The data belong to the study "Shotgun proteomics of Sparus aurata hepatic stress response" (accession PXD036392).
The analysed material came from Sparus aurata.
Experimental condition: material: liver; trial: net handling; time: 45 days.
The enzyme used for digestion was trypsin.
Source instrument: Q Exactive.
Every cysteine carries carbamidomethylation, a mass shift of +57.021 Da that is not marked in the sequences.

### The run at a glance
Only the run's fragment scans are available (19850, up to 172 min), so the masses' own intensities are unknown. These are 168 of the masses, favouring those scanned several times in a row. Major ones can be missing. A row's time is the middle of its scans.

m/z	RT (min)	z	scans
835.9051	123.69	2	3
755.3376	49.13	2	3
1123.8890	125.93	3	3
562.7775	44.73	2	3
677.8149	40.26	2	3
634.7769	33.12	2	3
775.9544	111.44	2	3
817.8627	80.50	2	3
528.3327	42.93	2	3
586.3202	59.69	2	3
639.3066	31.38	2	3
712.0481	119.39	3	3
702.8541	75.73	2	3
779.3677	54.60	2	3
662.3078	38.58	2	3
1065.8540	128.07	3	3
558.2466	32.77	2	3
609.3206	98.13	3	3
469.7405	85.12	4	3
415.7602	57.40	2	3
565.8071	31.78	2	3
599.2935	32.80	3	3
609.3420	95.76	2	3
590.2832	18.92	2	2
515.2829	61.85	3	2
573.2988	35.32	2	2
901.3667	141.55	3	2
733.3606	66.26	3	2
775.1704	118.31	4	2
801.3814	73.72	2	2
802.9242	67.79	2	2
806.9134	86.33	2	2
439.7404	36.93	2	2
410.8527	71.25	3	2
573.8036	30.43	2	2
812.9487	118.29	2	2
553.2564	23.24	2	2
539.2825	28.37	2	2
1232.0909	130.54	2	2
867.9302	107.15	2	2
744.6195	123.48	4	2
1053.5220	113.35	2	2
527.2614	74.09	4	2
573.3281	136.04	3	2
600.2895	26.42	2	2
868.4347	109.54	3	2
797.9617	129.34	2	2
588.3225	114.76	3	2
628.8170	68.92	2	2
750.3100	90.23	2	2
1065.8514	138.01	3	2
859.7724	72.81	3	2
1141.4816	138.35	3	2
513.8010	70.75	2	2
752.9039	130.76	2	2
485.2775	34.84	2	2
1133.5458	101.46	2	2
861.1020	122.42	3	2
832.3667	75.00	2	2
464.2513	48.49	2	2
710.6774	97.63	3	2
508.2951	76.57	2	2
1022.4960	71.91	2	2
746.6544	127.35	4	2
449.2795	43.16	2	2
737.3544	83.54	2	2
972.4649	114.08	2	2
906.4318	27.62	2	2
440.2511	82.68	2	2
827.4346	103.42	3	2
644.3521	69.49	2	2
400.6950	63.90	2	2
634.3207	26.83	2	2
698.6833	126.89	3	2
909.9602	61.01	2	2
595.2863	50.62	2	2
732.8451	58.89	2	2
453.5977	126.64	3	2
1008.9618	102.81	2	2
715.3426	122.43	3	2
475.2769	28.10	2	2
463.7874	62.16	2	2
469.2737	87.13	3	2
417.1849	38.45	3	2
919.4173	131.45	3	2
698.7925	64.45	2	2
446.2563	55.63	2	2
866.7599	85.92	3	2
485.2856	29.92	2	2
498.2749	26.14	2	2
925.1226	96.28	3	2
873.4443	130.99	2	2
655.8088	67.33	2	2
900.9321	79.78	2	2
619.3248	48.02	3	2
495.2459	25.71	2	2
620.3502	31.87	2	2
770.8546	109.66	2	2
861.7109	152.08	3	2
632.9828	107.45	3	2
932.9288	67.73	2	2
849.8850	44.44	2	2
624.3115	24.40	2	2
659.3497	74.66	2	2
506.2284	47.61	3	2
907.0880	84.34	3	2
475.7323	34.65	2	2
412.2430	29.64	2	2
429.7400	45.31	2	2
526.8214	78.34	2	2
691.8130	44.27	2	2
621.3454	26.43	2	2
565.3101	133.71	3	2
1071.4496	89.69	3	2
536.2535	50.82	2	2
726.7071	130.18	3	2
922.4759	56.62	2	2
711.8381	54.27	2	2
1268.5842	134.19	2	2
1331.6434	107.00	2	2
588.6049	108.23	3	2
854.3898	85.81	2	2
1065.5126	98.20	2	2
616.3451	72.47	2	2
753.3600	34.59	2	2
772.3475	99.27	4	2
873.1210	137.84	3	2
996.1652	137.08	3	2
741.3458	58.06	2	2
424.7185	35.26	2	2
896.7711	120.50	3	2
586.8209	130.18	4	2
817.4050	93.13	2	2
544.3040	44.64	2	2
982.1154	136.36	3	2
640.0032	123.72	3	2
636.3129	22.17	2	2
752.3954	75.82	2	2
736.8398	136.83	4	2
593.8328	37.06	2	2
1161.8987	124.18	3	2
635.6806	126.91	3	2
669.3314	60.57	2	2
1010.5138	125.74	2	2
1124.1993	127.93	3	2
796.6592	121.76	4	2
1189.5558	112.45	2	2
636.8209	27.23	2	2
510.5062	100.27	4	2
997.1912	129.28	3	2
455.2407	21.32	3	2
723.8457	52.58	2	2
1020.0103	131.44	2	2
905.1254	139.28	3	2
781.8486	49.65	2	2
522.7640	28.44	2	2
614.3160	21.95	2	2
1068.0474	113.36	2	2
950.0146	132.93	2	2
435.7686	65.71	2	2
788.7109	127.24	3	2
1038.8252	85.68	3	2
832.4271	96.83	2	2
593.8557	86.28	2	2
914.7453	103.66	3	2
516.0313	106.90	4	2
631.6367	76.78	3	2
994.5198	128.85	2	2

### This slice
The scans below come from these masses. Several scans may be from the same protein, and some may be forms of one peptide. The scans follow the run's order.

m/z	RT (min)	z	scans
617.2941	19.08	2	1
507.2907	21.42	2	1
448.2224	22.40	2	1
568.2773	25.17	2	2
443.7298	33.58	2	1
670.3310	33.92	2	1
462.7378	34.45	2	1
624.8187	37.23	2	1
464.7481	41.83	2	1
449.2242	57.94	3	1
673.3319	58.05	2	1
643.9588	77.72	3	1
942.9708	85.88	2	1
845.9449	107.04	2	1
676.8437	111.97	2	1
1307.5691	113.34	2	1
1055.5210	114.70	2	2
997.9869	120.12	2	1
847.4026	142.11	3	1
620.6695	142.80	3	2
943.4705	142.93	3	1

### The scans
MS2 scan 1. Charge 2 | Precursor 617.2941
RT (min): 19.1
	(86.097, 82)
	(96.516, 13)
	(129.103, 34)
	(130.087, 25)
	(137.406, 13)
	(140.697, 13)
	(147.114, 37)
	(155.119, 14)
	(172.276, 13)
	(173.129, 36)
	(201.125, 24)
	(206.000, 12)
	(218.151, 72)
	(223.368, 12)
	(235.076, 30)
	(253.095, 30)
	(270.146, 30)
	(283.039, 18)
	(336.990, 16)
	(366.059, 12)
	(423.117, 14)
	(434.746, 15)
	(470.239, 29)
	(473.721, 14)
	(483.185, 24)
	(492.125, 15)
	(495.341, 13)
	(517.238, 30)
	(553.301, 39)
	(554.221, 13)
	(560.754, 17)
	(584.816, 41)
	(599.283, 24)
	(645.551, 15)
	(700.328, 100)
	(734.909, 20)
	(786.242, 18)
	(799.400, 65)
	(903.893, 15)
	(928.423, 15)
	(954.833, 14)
Peak identities:
m/z 147.114: y1 +K
m/z 218.151: y2 +A
m/z 470.239: y4 +HD
m/z 599.283: y5 +E
m/z 700.328: y6 +T
m/z 799.400: y7 +V
m/z 473.721: y8++ +M(+15.99)
m/z 517.238: y9++ +S
m/z 560.754: y10++ +S
m/z 201.125: b2 +LS
m/z 129.103: y1-H2O
m/z 130.087: y1-NH3
m/z 928.423: y8-H2O
m/z 270.146: b3-H2O
m/z 173.129: a2
m/z 235.076: int(SM(+15.99))
m/z 253.095: int(HD)
m/z 483.185: int(TEHD)
m/z 86.097: imm(L/I)
Best hit: LSSM(+15.99)VTEHDAK
Est. probability: 99%
Alternatives: none found

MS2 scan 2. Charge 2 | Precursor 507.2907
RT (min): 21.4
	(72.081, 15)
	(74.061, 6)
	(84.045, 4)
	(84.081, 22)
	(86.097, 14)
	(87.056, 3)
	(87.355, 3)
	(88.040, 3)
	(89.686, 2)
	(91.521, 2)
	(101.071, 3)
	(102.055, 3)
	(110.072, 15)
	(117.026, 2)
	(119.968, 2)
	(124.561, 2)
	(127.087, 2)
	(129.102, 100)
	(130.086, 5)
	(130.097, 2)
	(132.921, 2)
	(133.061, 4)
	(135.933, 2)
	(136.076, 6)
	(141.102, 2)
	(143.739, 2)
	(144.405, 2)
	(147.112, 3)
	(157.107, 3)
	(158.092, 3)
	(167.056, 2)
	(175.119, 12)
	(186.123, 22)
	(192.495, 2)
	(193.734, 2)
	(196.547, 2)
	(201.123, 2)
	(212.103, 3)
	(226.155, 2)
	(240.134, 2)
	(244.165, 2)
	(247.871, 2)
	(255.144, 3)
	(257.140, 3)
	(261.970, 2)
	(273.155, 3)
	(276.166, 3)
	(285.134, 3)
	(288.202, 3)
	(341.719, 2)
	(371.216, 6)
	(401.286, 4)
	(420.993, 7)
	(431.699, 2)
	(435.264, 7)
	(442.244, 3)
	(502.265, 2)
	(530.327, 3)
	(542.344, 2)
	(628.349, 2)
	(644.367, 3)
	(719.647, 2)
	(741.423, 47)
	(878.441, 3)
Peak identities:
m/z 175.119: y1 +R
m/z 288.202: y2 +L
m/z 401.286: y3 +L
m/z 530.327: y4 +E
m/z 644.367: y5 +N
m/z 741.423: y6 +P
m/z 371.216: y6++
m/z 435.264: y7++ +K
m/z 273.155: b3 +SGK
m/z 157.107: y1-H2O
m/z 158.092: y1-NH3
m/z 255.144: b3-H2O
m/z 84.045: imm(E-H2O)
m/z 84.081: imm(K-NH3)
m/z 86.097: imm(L/I)
m/z 87.056: imm(N)
m/z 102.055: imm(E)
Best hit: SGKPNELLR
Est. probability: 99%
Alternatives: none found

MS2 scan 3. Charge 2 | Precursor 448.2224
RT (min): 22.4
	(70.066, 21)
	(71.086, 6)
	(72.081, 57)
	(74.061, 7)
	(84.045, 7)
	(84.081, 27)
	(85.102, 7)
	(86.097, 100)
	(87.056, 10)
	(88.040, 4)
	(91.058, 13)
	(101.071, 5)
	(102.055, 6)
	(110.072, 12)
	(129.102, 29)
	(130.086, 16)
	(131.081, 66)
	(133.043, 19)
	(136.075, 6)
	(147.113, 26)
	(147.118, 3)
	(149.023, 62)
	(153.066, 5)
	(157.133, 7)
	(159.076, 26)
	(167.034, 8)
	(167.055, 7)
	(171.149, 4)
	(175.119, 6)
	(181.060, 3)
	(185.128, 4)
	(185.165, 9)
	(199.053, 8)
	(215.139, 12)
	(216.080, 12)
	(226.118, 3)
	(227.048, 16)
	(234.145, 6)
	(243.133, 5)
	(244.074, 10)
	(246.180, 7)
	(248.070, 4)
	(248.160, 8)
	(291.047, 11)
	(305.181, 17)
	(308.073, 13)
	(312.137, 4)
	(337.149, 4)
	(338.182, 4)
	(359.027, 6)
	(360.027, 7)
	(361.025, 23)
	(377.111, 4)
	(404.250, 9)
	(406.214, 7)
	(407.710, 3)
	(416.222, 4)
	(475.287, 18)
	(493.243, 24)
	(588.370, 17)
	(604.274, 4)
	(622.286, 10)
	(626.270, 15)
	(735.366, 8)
Peak identities:
m/z 147.113: y1 +K
m/z 248.160: y2 +T
m/z 305.181: y3 +G
m/z 404.250: y4 +V
m/z 475.287: y5 +A
m/z 588.370: y6 +I
m/z 308.073: b2 +CM(+15.99)
m/z 129.102: y1-H2O
m/z 130.086: y1-NH3
m/z 244.074: b2-CH4SO
m/z 133.043: a1
m/z 416.222: precursor-CH4SO++
m/z 72.081: imm(V)
m/z 74.061: imm(T)
m/z 84.081: imm(K-NH3)
m/z 86.097: imm(L/I)
Best hit: CM(+15.99)IAVGTK
Est. probability: 99%
Alternatives: none found
Apparently also in the isolation window: SALESCVK (2+), giving b2 159.076, y2 246.180, y3 406.214, y4 493.243, y5 622.286, y6 735.366

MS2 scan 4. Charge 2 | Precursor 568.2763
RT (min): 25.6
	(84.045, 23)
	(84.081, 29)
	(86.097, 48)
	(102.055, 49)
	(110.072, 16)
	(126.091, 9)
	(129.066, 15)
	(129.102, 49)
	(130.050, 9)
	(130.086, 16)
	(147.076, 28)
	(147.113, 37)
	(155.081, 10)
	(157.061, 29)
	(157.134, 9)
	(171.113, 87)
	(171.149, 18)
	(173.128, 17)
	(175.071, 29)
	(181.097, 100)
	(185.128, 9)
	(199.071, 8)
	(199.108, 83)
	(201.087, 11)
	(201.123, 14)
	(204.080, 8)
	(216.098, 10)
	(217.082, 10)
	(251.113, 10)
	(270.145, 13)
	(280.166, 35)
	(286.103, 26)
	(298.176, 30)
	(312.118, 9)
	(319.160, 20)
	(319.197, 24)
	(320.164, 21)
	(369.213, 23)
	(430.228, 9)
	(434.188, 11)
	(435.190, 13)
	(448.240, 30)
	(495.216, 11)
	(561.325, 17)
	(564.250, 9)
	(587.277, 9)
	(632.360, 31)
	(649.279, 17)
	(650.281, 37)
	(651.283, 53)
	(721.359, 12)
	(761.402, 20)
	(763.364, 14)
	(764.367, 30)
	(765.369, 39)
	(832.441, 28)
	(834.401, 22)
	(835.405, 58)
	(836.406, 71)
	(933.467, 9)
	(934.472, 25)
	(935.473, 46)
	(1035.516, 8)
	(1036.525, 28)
Peak identities:
m/z 147.113: y1 +K
m/z 319.197: y3 +TA
m/z 448.240: y4 +E
m/z 561.325: y5 +I
m/z 632.360: y6 +A
m/z 761.402: y7 +E
m/z 832.441: y8 +A
m/z 175.071: b2 +SS
m/z 129.102: y1-H2O
m/z 130.086: y1-NH3
m/z 201.123: y2-NH3
m/z 430.228: y4-H2O
m/z 157.061: b2-H2O
m/z 286.103: b3-H2O
m/z 147.076: a2
m/z 84.045: imm(E-H2O)
m/z 84.081: imm(K-NH3)
m/z 86.097: imm(L/I)
m/z 102.055: imm(E)
Best hit: SSEAEAIETAK
Est. probability: 99%
Alternatives: none found

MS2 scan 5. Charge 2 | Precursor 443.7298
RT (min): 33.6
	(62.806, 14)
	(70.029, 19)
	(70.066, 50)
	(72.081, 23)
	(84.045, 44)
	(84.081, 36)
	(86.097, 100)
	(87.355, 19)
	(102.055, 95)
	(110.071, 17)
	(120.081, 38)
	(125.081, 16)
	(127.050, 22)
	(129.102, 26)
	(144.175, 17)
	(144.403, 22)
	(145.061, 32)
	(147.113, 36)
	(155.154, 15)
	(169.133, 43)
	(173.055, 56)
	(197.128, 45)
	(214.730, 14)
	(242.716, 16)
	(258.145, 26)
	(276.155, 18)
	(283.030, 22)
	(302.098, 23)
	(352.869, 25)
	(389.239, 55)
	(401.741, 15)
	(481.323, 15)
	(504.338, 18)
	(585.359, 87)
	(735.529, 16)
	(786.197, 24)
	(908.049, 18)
Peak identities:
m/z 147.113: y1 +K
m/z 276.155: y2 +E
m/z 389.239: y3 +L
m/z 585.359: y5 +PV
m/z 173.055: b2 +DG
m/z 302.098: b3 +E
m/z 129.102: y1-H2O
m/z 258.145: y2-H2O
m/z 145.061: a2
m/z 169.133: int(PV-CO)
m/z 197.128: int(PV)
m/z 70.066: imm(P)
m/z 72.081: imm(V)
m/z 84.045: imm(E-H2O)
m/z 84.081: imm(K-NH3)
m/z 86.097: imm(L/I)
m/z 102.055: imm(E)
Best hit: DGEPVLEK
Est. probability: 99%
Alternatives: none found

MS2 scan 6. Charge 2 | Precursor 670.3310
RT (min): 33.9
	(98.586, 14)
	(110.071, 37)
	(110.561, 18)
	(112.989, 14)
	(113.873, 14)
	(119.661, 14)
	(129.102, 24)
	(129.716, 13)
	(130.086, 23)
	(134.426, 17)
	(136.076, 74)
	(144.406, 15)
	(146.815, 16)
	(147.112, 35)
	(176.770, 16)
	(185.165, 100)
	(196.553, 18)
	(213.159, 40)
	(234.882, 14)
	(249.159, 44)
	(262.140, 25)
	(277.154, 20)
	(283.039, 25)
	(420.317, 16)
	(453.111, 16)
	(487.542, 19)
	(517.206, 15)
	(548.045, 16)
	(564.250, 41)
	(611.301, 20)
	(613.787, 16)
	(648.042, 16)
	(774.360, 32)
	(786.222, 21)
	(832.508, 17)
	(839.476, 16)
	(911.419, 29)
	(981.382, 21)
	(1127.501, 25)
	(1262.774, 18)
Peak identities:
m/z 147.112: y1 +K
m/z 262.140: y2 +D
m/z 611.301: y5 +TTF
m/z 774.360: y6 +Y
m/z 911.419: y7 +H
m/z 1127.501: y9 +SE
m/z 564.250: y9++
m/z 613.787: y10++ +V
m/z 213.159: b2 +IV
m/z 129.102: y1-H2O
m/z 130.086: y1-NH3
m/z 185.165: a2
m/z 517.206: int(SEHY)
m/z 110.071: imm(H)
m/z 136.076: imm(Y)
Best hit: IVSEHYTTFDK
Est. probability: 99%
Alternatives: none found

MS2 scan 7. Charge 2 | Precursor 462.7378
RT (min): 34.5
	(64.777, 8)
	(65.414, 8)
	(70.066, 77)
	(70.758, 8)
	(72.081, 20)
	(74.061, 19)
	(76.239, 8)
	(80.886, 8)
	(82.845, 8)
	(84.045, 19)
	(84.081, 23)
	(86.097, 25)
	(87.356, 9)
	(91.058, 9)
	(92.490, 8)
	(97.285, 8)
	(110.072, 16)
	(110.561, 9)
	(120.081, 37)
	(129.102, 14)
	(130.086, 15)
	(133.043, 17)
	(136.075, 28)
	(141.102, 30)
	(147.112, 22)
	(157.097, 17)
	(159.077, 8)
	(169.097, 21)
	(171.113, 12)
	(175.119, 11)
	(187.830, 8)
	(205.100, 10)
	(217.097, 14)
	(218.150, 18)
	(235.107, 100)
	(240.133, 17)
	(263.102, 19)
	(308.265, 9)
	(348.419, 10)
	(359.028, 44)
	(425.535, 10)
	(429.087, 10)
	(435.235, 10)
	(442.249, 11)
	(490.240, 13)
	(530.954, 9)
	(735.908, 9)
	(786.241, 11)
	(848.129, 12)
Peak identities: none
Best hit: no reliable match

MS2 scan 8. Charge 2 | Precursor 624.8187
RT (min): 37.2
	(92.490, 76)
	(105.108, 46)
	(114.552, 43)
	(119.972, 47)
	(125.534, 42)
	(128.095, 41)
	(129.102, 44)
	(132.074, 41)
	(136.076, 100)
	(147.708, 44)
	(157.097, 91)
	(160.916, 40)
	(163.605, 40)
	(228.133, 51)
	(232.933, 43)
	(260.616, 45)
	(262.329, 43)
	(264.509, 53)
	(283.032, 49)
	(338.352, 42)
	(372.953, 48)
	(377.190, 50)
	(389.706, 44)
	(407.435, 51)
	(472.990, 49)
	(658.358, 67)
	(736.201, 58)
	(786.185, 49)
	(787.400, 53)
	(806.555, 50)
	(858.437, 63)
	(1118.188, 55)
Peak identities:
m/z 658.358: y6
m/z 787.400: y7 +E
m/z 858.437: y8 +A
m/z 157.097: b2 +GV
m/z 228.133: b3 +A
m/z 129.102: a2
m/z 136.076: imm(Y)
Best hit: GVAYAEGQNLAR
Est. probability: 90%
Alternatives: none found

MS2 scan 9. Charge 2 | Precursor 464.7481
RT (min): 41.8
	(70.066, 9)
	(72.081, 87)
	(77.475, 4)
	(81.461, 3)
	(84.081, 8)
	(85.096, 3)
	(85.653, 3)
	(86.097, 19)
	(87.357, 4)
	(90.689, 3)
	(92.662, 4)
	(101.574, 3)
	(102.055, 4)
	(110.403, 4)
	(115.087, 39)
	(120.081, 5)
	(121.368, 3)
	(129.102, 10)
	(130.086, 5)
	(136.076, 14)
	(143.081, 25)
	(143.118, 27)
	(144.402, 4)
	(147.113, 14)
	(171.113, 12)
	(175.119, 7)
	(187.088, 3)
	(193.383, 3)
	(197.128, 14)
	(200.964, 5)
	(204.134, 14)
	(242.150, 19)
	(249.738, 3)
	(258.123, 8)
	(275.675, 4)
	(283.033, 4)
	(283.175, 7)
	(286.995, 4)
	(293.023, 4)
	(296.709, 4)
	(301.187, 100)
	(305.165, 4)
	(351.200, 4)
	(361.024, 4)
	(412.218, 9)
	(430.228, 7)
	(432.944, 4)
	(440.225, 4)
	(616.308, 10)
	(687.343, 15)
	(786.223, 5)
Peak identities:
m/z 147.113: y1 +K
m/z 204.134: y2 +G
m/z 301.187: y3 +P
m/z 430.228: y4 +E
m/z 616.308: y5 +W
m/z 687.343: y6 +A
m/z 143.081: b2 +AA
m/z 242.150: b3 +V
m/z 129.102: y1-H2O
m/z 130.086: y1-NH3
m/z 283.175: y3-H2O
m/z 412.218: y4-H2O
m/z 115.087: a2
m/z 143.118: int(AV-CO)
m/z 171.113: int(AV)
m/z 258.123: int(AW)
m/z 70.066: imm(P)
m/z 72.081: imm(V)
m/z 84.081: imm(K-NH3)
m/z 102.055: imm(E)
Best hit: AAVAWEPGK
Est. probability: 99%
Alternatives: none found

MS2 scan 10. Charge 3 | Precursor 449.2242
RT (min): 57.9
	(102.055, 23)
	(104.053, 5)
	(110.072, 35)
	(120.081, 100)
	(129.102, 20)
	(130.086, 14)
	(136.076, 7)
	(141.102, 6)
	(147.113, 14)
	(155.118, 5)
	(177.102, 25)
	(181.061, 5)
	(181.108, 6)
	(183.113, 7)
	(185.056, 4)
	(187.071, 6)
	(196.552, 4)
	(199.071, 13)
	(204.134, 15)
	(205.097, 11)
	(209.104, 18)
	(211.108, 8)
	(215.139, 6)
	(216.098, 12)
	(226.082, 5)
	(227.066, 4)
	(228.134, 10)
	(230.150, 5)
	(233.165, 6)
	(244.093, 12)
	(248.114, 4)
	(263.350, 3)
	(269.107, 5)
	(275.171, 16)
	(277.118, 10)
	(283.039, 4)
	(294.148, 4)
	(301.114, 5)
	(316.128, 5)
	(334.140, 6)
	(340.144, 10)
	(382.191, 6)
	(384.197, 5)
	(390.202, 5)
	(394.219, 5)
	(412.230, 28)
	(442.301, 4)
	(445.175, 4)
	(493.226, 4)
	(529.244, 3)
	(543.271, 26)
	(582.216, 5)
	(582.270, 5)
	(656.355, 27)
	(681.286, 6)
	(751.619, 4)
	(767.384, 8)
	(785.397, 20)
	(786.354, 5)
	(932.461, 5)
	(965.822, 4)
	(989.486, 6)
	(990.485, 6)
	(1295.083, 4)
Peak identities:
m/z 147.113: y1 +K
m/z 204.134: y2 +G
m/z 275.171: y3 +A
m/z 412.230: y4 +H
m/z 543.271: y5 +M
m/z 656.355: y6 +L
m/z 785.397: y7 +E
m/z 932.461: y8 +F
m/z 989.486: y9 +G
m/z 228.134: b2 +IN
m/z 129.102: y1-H2O
m/z 130.086: y1-NH3
m/z 394.219: y4-H2O
m/z 767.384: y7-H2O
m/z 384.197: y7-H2O++
m/z 211.108: b2-NH3
m/z 177.102: int(GF-CO)
m/z 181.108: int(HA-CO)
m/z 187.071: int(EG)
m/z 205.097: int(GF)
m/z 209.104: int(HA)
m/z 216.098: int(NE-CO)
m/z 226.082: int(NE-H2O)
m/z 244.093: int(NE)
m/z 269.107: int(MH)
m/z 277.118: int(FE)
m/z 301.114: int(NEG)
m/z 316.128: int(EGF-H2O)
m/z 334.140: int(EGF)
m/z 340.144: int(MHA)
m/z 382.191: int(LMH)
m/z 390.202: int(FEL)
m/z 102.055: imm(E)
m/z 104.053: imm(M)
m/z 110.072: imm(H)
m/z 120.081: imm(F)
m/z 990.485: y9 13C
Best hit: INEGFELMHAGK
Est. probability: 99%
Alternatives: none found

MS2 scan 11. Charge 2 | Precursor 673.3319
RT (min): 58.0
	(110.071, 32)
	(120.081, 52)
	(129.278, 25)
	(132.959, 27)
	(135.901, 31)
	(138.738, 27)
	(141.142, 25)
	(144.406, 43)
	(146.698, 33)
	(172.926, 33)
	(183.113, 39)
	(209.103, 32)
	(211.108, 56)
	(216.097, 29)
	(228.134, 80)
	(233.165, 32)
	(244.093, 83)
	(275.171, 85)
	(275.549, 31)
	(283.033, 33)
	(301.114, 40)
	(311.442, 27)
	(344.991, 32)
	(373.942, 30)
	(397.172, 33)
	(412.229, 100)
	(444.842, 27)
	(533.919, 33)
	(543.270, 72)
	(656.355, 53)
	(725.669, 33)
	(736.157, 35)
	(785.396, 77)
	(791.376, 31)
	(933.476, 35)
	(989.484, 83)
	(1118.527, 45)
Same neutral mass as scan 10, at another charge and at about the same time. Shared peaks include that scan's b2, y3, y4, y5, y6, y7 and y9.
Peak identities:
m/z 275.171: y3 +AGK
m/z 412.229: y4 +H
m/z 543.270: y5 +M
m/z 656.355: y6 +L
m/z 785.396: y7 +E
m/z 989.484: y9 +GF
m/z 1118.527: y10 +E
m/z 228.134: b2 +IN
m/z 211.108: b2-NH3
m/z 397.172: b4-NH3
m/z 209.103: int(HA)
m/z 216.097: int(NE-CO)
m/z 244.093: int(NE)
m/z 301.114: int(NEG)
m/z 110.071: imm(H)
m/z 120.081: imm(F)
Best hit: INEGFELMHAGK
Est. probability: 99%
Alternatives: none found

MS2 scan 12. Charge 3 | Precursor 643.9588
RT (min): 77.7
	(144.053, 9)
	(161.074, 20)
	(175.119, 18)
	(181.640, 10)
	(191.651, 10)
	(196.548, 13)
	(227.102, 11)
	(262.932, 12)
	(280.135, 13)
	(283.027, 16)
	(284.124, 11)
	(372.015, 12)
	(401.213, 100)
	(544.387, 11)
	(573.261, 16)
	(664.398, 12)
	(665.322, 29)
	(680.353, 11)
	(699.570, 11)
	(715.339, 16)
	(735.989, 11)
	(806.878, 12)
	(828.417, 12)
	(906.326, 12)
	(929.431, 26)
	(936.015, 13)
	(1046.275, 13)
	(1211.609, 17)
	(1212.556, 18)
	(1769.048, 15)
Peak identities:
m/z 175.119: y1 +R
m/z 401.213: y3 +PE
m/z 573.261: y5 +GD
m/z 715.339: y7 +AA
m/z 828.417: y8 +L
m/z 665.322: y13++
m/z 806.878: y16++ +PAD
m/z 906.326: b9
m/z 161.074: a2
m/z 227.102: int(EP)
m/z 284.124: int(PAD)
Best hit: GMEPADPDAPVLAAGDPER + a sodium ion in place of a proton (+21.982 Da) (site open)
Est. probability: 40%
Alternatives: none found

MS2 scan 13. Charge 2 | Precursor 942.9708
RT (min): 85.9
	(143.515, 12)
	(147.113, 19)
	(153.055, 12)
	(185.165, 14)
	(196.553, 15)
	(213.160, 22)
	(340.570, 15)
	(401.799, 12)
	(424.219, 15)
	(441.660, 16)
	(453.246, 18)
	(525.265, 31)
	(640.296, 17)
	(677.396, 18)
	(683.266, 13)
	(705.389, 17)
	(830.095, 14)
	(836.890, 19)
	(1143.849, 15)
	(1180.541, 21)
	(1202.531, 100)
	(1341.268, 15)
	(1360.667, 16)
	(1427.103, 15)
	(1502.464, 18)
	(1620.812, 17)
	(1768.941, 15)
Peak identities:
m/z 147.113: y1 +K
m/z 424.219: y4 +GGY
m/z 525.265: y5 +T
m/z 640.296: y6 +D
m/z 1202.531: y12
m/z 836.890: y18++
m/z 213.160: b2 +VL
m/z 1360.667: b15
m/z 453.246: b6-H2O
m/z 185.165: a2
Best hit: VLSGGGLVPIGGSEDTGGYK and a sodium ion in place of a proton (+21.982 Da), position not fixed by the fragments
Est. probability: 40%
Alternatives: none found

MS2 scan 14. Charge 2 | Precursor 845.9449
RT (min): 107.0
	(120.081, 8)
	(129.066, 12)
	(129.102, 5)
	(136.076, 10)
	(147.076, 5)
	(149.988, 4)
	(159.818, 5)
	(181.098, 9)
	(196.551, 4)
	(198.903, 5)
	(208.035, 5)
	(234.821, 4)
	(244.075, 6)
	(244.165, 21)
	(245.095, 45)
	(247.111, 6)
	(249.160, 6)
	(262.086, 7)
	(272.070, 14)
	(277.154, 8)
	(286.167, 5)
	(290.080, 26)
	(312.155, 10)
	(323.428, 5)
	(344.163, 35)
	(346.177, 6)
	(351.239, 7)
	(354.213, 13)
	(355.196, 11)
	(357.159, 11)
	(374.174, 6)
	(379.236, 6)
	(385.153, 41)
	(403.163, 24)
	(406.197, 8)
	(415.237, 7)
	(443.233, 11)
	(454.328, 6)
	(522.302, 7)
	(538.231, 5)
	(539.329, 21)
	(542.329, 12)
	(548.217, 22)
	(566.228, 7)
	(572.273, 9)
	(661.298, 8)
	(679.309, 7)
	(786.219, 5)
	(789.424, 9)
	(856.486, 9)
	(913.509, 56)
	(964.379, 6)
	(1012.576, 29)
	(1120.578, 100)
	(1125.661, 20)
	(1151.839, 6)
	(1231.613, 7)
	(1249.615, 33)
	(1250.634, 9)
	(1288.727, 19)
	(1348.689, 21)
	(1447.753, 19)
Peak identities:
m/z 244.165: y2 +PK
m/z 542.329: y5 +GLQ
m/z 856.486: y8 +NSL
m/z 913.509: y9 +G
m/z 1012.576: y10 +V
m/z 1125.661: y11 +L
m/z 1288.727: y12 +Y
m/z 290.080: b2 +EC
m/z 403.163: b3 +I
m/z 566.228: b4 +Y
m/z 679.309: b5 +L
m/z 129.102: y1-H2O
m/z 354.213: y3-H2O
m/z 355.196: y3-NH3
m/z 272.070: b2-H2O
m/z 385.153: b3-H2O
m/z 548.217: b4-H2O
m/z 661.298: b5-H2O
m/z 262.086: a2
m/z 538.231: a4
m/z 249.160: int(IY-CO)
m/z 277.154: int(IY)
m/z 136.076: imm(Y)
Best hit: ECIYLVGNSLGLQPK
Est. probability: 99%
Alternatives: none found

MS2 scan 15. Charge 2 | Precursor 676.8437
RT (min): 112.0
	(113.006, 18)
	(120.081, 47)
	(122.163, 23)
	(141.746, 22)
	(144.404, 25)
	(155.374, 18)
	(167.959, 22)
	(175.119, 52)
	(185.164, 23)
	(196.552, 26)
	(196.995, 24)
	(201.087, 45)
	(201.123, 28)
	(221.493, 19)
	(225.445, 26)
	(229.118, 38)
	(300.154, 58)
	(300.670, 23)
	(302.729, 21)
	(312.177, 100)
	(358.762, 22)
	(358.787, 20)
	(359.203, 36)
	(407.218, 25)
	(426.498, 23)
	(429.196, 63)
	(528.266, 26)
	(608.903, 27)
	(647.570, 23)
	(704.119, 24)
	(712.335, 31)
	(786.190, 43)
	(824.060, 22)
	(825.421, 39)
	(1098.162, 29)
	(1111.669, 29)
Peak identities:
m/z 175.119: y1 +R
m/z 312.177: y2 +H
m/z 712.335: y6
m/z 825.421: y7 +L
m/z 229.118: b2 +(+27.99)-SL
m/z 300.154: b3 +A
m/z 429.196: b4 +E
m/z 528.266: b5 +V
m/z 201.123: a2
Best hit: (+27.99)-SLAEVLVEGDHR
Est. probability: 85%
Alternatives: none found

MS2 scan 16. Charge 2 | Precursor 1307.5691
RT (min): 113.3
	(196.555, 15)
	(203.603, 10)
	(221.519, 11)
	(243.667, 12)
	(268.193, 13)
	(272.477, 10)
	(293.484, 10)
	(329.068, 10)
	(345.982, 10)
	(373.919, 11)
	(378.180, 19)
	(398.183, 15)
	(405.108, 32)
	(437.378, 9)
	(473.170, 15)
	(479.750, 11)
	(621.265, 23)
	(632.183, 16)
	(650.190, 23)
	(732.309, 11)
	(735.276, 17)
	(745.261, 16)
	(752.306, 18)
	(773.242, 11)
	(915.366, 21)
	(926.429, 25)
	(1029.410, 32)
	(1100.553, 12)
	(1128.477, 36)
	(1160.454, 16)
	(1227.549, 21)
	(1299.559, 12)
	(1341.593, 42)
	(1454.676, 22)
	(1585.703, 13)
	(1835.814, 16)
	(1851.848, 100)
Peak identities:
m/z 378.180: y3 +CAK
m/z 621.265: y5 +NE
m/z 752.306: y6 +M
m/z 915.366: y7 +Y
m/z 1029.410: y8 +N
m/z 1128.477: y9 +V
m/z 1227.549: y10 +V
m/z 1341.593: y11 +N
m/z 1454.676: y12 +I
m/z 1851.848: y15 +PYH
m/z 926.429: y15++
m/z 405.108: b3 +CDE
m/z 650.190: b6 +MGG
m/z 1160.454: b10
m/z 1585.703: b14
m/z 735.276: y6-NH3
m/z 632.183: b6-H2O
m/z 745.261: b7-H2O
m/z 398.183: int(PYH)
Best hit: CDEMGGIPYHINVVNYMNECAK
Est. probability: 99%
Alternatives: none found

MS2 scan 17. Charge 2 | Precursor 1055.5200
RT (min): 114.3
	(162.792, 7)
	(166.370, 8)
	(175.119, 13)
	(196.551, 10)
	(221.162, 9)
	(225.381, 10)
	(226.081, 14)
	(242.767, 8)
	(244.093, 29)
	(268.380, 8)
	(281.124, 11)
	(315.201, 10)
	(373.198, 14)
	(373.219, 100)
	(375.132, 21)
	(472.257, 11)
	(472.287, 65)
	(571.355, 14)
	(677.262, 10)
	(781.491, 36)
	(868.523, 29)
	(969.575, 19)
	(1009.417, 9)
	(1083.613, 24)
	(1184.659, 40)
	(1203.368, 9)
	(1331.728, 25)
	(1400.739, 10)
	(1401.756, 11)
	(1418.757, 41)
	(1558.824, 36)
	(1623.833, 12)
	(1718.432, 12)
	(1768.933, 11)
Peak identities:
m/z 175.119: y1 +R
m/z 373.219: y3 +PT
m/z 472.287: y4 +V
m/z 571.355: y5 +V
m/z 781.491: y7 +PL
m/z 868.523: y8 +S
m/z 969.575: y9 +T
m/z 1083.613: y10 +N
m/z 1184.659: y11 +T
m/z 1331.728: y12 +F
m/z 1418.757: y13 +S
m/z 244.093: b2 +EN
m/z 375.132: b3 +M
m/z 1400.739: y13-H2O
m/z 1558.824: y15-CH4SO
m/z 226.081: b2-H2O
m/z 1009.417: b9-H2O
Best hit: ENMIGM(+15.99)SFTNTSPLVVPTR
Est. probability: 99%
Alternatives: none found

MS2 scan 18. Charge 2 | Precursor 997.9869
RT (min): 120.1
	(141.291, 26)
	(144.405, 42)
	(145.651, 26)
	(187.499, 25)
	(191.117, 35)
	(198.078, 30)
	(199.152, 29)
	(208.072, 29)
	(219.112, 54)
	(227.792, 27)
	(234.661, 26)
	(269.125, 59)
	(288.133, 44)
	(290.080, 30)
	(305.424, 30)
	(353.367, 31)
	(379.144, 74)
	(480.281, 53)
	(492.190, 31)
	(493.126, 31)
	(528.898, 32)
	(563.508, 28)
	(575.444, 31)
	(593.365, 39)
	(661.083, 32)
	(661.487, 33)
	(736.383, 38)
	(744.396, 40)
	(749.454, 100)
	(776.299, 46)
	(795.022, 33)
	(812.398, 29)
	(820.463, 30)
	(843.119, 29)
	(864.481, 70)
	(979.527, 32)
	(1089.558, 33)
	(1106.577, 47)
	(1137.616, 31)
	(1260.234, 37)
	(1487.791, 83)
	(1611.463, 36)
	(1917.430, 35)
Peak identities:
m/z 480.281: y4
m/z 593.365: y5 +L
m/z 749.454: y7 +GV
m/z 864.481: y8 +N(+0.98)
m/z 1106.577: y10 +QN
m/z 1487.791: y14
m/z 744.396: y14++
m/z 219.112: b2 +AF
m/z 379.144: b3 +C
m/z 776.299: b7
m/z 1089.558: y10-NH3
m/z 191.117: a2
m/z 269.125: int(PGN)
m/z 290.080: int(CE)
Best hit: AFCEPGNIQNN(+0.98)GVLSFVK
Est. probability: 99%
Alternatives: none found

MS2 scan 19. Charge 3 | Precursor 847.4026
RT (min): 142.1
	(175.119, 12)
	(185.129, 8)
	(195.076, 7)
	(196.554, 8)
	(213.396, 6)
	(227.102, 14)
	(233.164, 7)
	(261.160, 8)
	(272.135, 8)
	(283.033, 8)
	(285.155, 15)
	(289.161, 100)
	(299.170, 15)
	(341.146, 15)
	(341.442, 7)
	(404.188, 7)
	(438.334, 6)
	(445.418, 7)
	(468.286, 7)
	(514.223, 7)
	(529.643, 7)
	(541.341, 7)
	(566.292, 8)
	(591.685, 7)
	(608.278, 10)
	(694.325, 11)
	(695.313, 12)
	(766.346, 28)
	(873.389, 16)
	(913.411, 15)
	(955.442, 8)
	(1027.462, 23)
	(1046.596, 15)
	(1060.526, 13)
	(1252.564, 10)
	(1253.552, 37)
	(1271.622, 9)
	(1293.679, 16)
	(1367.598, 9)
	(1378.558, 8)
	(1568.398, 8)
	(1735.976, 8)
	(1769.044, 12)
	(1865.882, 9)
Peak identities:
m/z 175.119: y1 +R
m/z 289.161: y2 +N
m/z 404.188: y3 +N(+0.98)
m/z 608.278: y5 +GF
m/z 695.313: y6 +S
m/z 766.346: y7 +A
m/z 913.411: y8 +F
m/z 1027.462: y9 +N
m/z 1253.552: y11 +PE
m/z 1367.598: y12 +N
m/z 285.155: b3 +VAN
m/z 1060.526: b10
m/z 272.135: y2-NH3
m/z 566.292: b6-NH3
m/z 873.389: b8-NH3
m/z 185.129: int(AI)
m/z 227.102: int(PE)
m/z 299.170: int(ANL)
m/z 341.146: int(NPE)
Best hit: VANLGQCFVAINPENFASGFN(+0.98)NR
Est. probability: 98%
Alternatives: none found

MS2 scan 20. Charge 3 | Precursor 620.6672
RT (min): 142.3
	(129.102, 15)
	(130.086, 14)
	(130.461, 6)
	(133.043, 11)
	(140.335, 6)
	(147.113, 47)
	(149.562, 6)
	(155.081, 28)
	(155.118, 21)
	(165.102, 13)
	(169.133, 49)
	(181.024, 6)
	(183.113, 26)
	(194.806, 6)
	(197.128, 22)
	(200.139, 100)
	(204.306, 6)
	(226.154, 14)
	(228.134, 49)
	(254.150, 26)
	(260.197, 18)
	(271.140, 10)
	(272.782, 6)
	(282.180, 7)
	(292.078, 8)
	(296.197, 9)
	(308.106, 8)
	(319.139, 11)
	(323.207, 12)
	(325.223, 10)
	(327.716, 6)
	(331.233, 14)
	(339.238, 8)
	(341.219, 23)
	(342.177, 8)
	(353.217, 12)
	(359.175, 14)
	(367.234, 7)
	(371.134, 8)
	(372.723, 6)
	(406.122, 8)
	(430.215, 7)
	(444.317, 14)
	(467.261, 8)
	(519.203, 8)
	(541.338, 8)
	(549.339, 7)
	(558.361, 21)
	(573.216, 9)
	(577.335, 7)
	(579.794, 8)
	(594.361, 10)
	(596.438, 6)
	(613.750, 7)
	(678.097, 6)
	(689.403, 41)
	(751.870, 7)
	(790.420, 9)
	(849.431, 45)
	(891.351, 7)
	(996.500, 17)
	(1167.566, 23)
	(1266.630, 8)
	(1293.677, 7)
Peak identities:
m/z 147.113: y1 +K
m/z 260.197: y2 +I
m/z 331.233: y3 +A
m/z 444.317: y4 +L
m/z 558.361: y5 +N
m/z 689.403: y6 +M
m/z 849.431: y7 +C
m/z 996.500: y8 +F
m/z 1167.566: y10 +GN
m/z 1266.630: y11 +V
m/z 228.134: b2 +NL
m/z 341.219: b3 +L
m/z 594.361: b6 +GPV
m/z 129.102: y1-H2O
m/z 130.086: y1-NH3
m/z 541.338: y5-NH3
m/z 323.207: b3-H2O
m/z 577.335: b6-NH3
m/z 200.139: a2
m/z 155.081: int(GP)
m/z 169.133: int(PV-CO)
m/z 197.128: int(PV)
m/z 254.150: int(GPV)
m/z 271.140: int(VGN)
m/z 292.078: int(CM)
m/z 296.197: int(PVV)
m/z 308.106: int(FC)
m/z 319.139: int(GNF)
m/z 353.217: int(GPVV)
m/z 359.175: int(MNL)
m/z 367.234: int(LGPV)
m/z 406.122: int(CMN)
m/z 430.215: int(MNLA)
m/z 467.261: int(PVVGN)
m/z 519.203: int(CMNL)
m/z 133.043: imm(C(cam))
Best hit: NLLGPVVGNFCMNLAIK
Est. probability: 99%
Alternatives: none found

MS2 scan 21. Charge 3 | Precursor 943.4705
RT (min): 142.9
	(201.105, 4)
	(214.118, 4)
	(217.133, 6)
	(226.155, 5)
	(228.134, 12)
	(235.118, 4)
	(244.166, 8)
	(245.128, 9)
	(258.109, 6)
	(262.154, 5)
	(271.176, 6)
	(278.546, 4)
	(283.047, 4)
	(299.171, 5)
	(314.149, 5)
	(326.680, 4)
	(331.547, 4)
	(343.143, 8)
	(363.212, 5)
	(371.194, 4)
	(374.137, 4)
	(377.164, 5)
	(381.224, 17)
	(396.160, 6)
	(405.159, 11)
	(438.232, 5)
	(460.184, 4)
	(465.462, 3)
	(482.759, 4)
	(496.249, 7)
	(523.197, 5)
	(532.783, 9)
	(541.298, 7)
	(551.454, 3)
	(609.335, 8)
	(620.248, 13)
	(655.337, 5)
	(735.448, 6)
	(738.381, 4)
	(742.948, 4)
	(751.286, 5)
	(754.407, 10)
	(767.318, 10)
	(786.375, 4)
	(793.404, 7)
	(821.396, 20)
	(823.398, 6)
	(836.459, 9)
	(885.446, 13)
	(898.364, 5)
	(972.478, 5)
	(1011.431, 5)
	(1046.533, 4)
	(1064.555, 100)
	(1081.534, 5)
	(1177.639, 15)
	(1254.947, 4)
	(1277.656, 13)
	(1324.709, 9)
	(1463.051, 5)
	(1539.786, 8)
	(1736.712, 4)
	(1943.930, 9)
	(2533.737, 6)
Peak identities:
m/z 244.166: y2 +PK
m/z 381.224: y3 +H
m/z 496.249: y4 +D
m/z 609.335: y5 +I
m/z 836.459: y7 +NI
m/z 1064.555: y9 +PM
m/z 532.783: y9++
m/z 1177.639: y10 +I
m/z 1324.709: y11 +F
m/z 1539.786: y13 +SQ
m/z 1943.930: y16 +PFC
m/z 972.478: y16++
m/z 228.134: b3 +AVG
m/z 299.171: b4 +A
m/z 541.298: b6 +EL
m/z 655.337: b7 +N
m/z 754.407: b8 +V
m/z 885.446: b9 +M
m/z 226.155: y2-H2O
m/z 363.212: y3-H2O
m/z 1046.533: y9-H2O
m/z 271.176: a4
m/z 214.118: int(NV)
m/z 217.133: int(PF-CO)
m/z 235.118: int(HP)
m/z 245.128: int(PF)
m/z 258.109: int(GAE)
m/z 343.143: int(PMN)
m/z 371.194: int(GAEL)
m/z 405.159: int(PFC)
m/z 523.197: int(FCSQ)
m/z 620.248: int(PFCSQ)
m/z 767.318: int(PFCSQF)
Best hit: AVGAELNVMPFCSQFIPMNIIDHPK
Est. probability: 99%
Alternatives: none found

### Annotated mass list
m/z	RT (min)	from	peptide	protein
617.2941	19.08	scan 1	LSSM(+15.99)VTEHDAK	YARS1
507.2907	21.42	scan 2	SGKPNELLR	TKT
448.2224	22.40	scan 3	CM(+15.99)IAVGTK	Uncharacterized oxidoreductase YjmC-like (A0A671UD72)
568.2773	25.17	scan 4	SSEAEAIETAK	UBE2N
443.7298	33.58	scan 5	DGEPVLEK	Uncharacterized oxidoreductase YjmC-like (A0A671UD72)
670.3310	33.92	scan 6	IVSEHYTTFDK	cyp1a1
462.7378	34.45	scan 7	unlabelled	-
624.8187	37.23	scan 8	GVAYAEGQNLAR	LAP3
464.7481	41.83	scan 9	AAVAWEPGK	Alcohol dehydrogenase class-3 (P79896)
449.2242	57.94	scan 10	INEGFELMHAGK	Alcohol dehydrogenase class-3 (P79896)
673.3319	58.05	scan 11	INEGFELMHAGK	Alcohol dehydrogenase class-3 (P79896)
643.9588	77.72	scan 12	GMEPADPDAPVLAAGDPER, carrying a sodium ion in place of a proton (+21.982 Da) at an undetermined site (only a guess)	Uncharacterized oxidoreductase YjmC-like (A0A671UD72), if the peptide is right
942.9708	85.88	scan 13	VLSGGGLVPIGGSEDTGGYK and a sodium ion in place of a proton (+21.982 Da), position not fixed by the fragments (only a guess)	Uncharacterized oxidoreductase YjmC-like (A0A671UD72), if the peptide is right
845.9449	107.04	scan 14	ECIYLVGNSLGLQPK	KYNU
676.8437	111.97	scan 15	(+27.99)-SLAEVLVEGDHR	Uncharacterized oxidoreductase YjmC-like (A0A671UD72)
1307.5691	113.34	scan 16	CDEMGGIPYHINVVNYMNECAK	Uncharacterized oxidoreductase YjmC-like (A0A671UD72)
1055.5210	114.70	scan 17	ENMIGM(+15.99)SFTNTSPLVVPTR	Uncharacterized oxidoreductase YjmC-like (A0A671UD72)
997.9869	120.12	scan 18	AFCEPGNIQNN(+0.98)GVLSFVK	YARS1
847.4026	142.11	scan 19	VANLGQCFVAINPENFASGFN(+0.98)NR	Uncharacterized oxidoreductase YjmC-like (A0A671UD72)
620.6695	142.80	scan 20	NLLGPVVGNFCMNLAIK	Uncharacterized oxidoreductase YjmC-like (A0A671UD72)
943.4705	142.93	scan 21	AVGAELNVMPFCSQFIPMNIIDHPK	ALDH1L2

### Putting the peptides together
- Scans 1 and 18: 2 peptides of Tyrosine--tRNA ligase (YARS1, A0A671U9T9). These scans cover residues 136-146 and 248-265 of its 533 residues.
- Scans 3, 5, 15, 16, 17, 19 and 20: 7 peptides of Uncharacterized oxidoreductase YjmC-like (LOC115587339, A0A671UD72). These scans cover residues 18-25, 31-42, 67-74, 86-102, 133-151, 269-291 and 325-346 of its 362 residues. Scans 12 and 13 may belong here too.
- Scans 9, 10 and 11: 2 peptides of Alcohol dehydrogenase class-3 (P79896). These scans cover residues 12-20 and 357-368 of its 376 residues.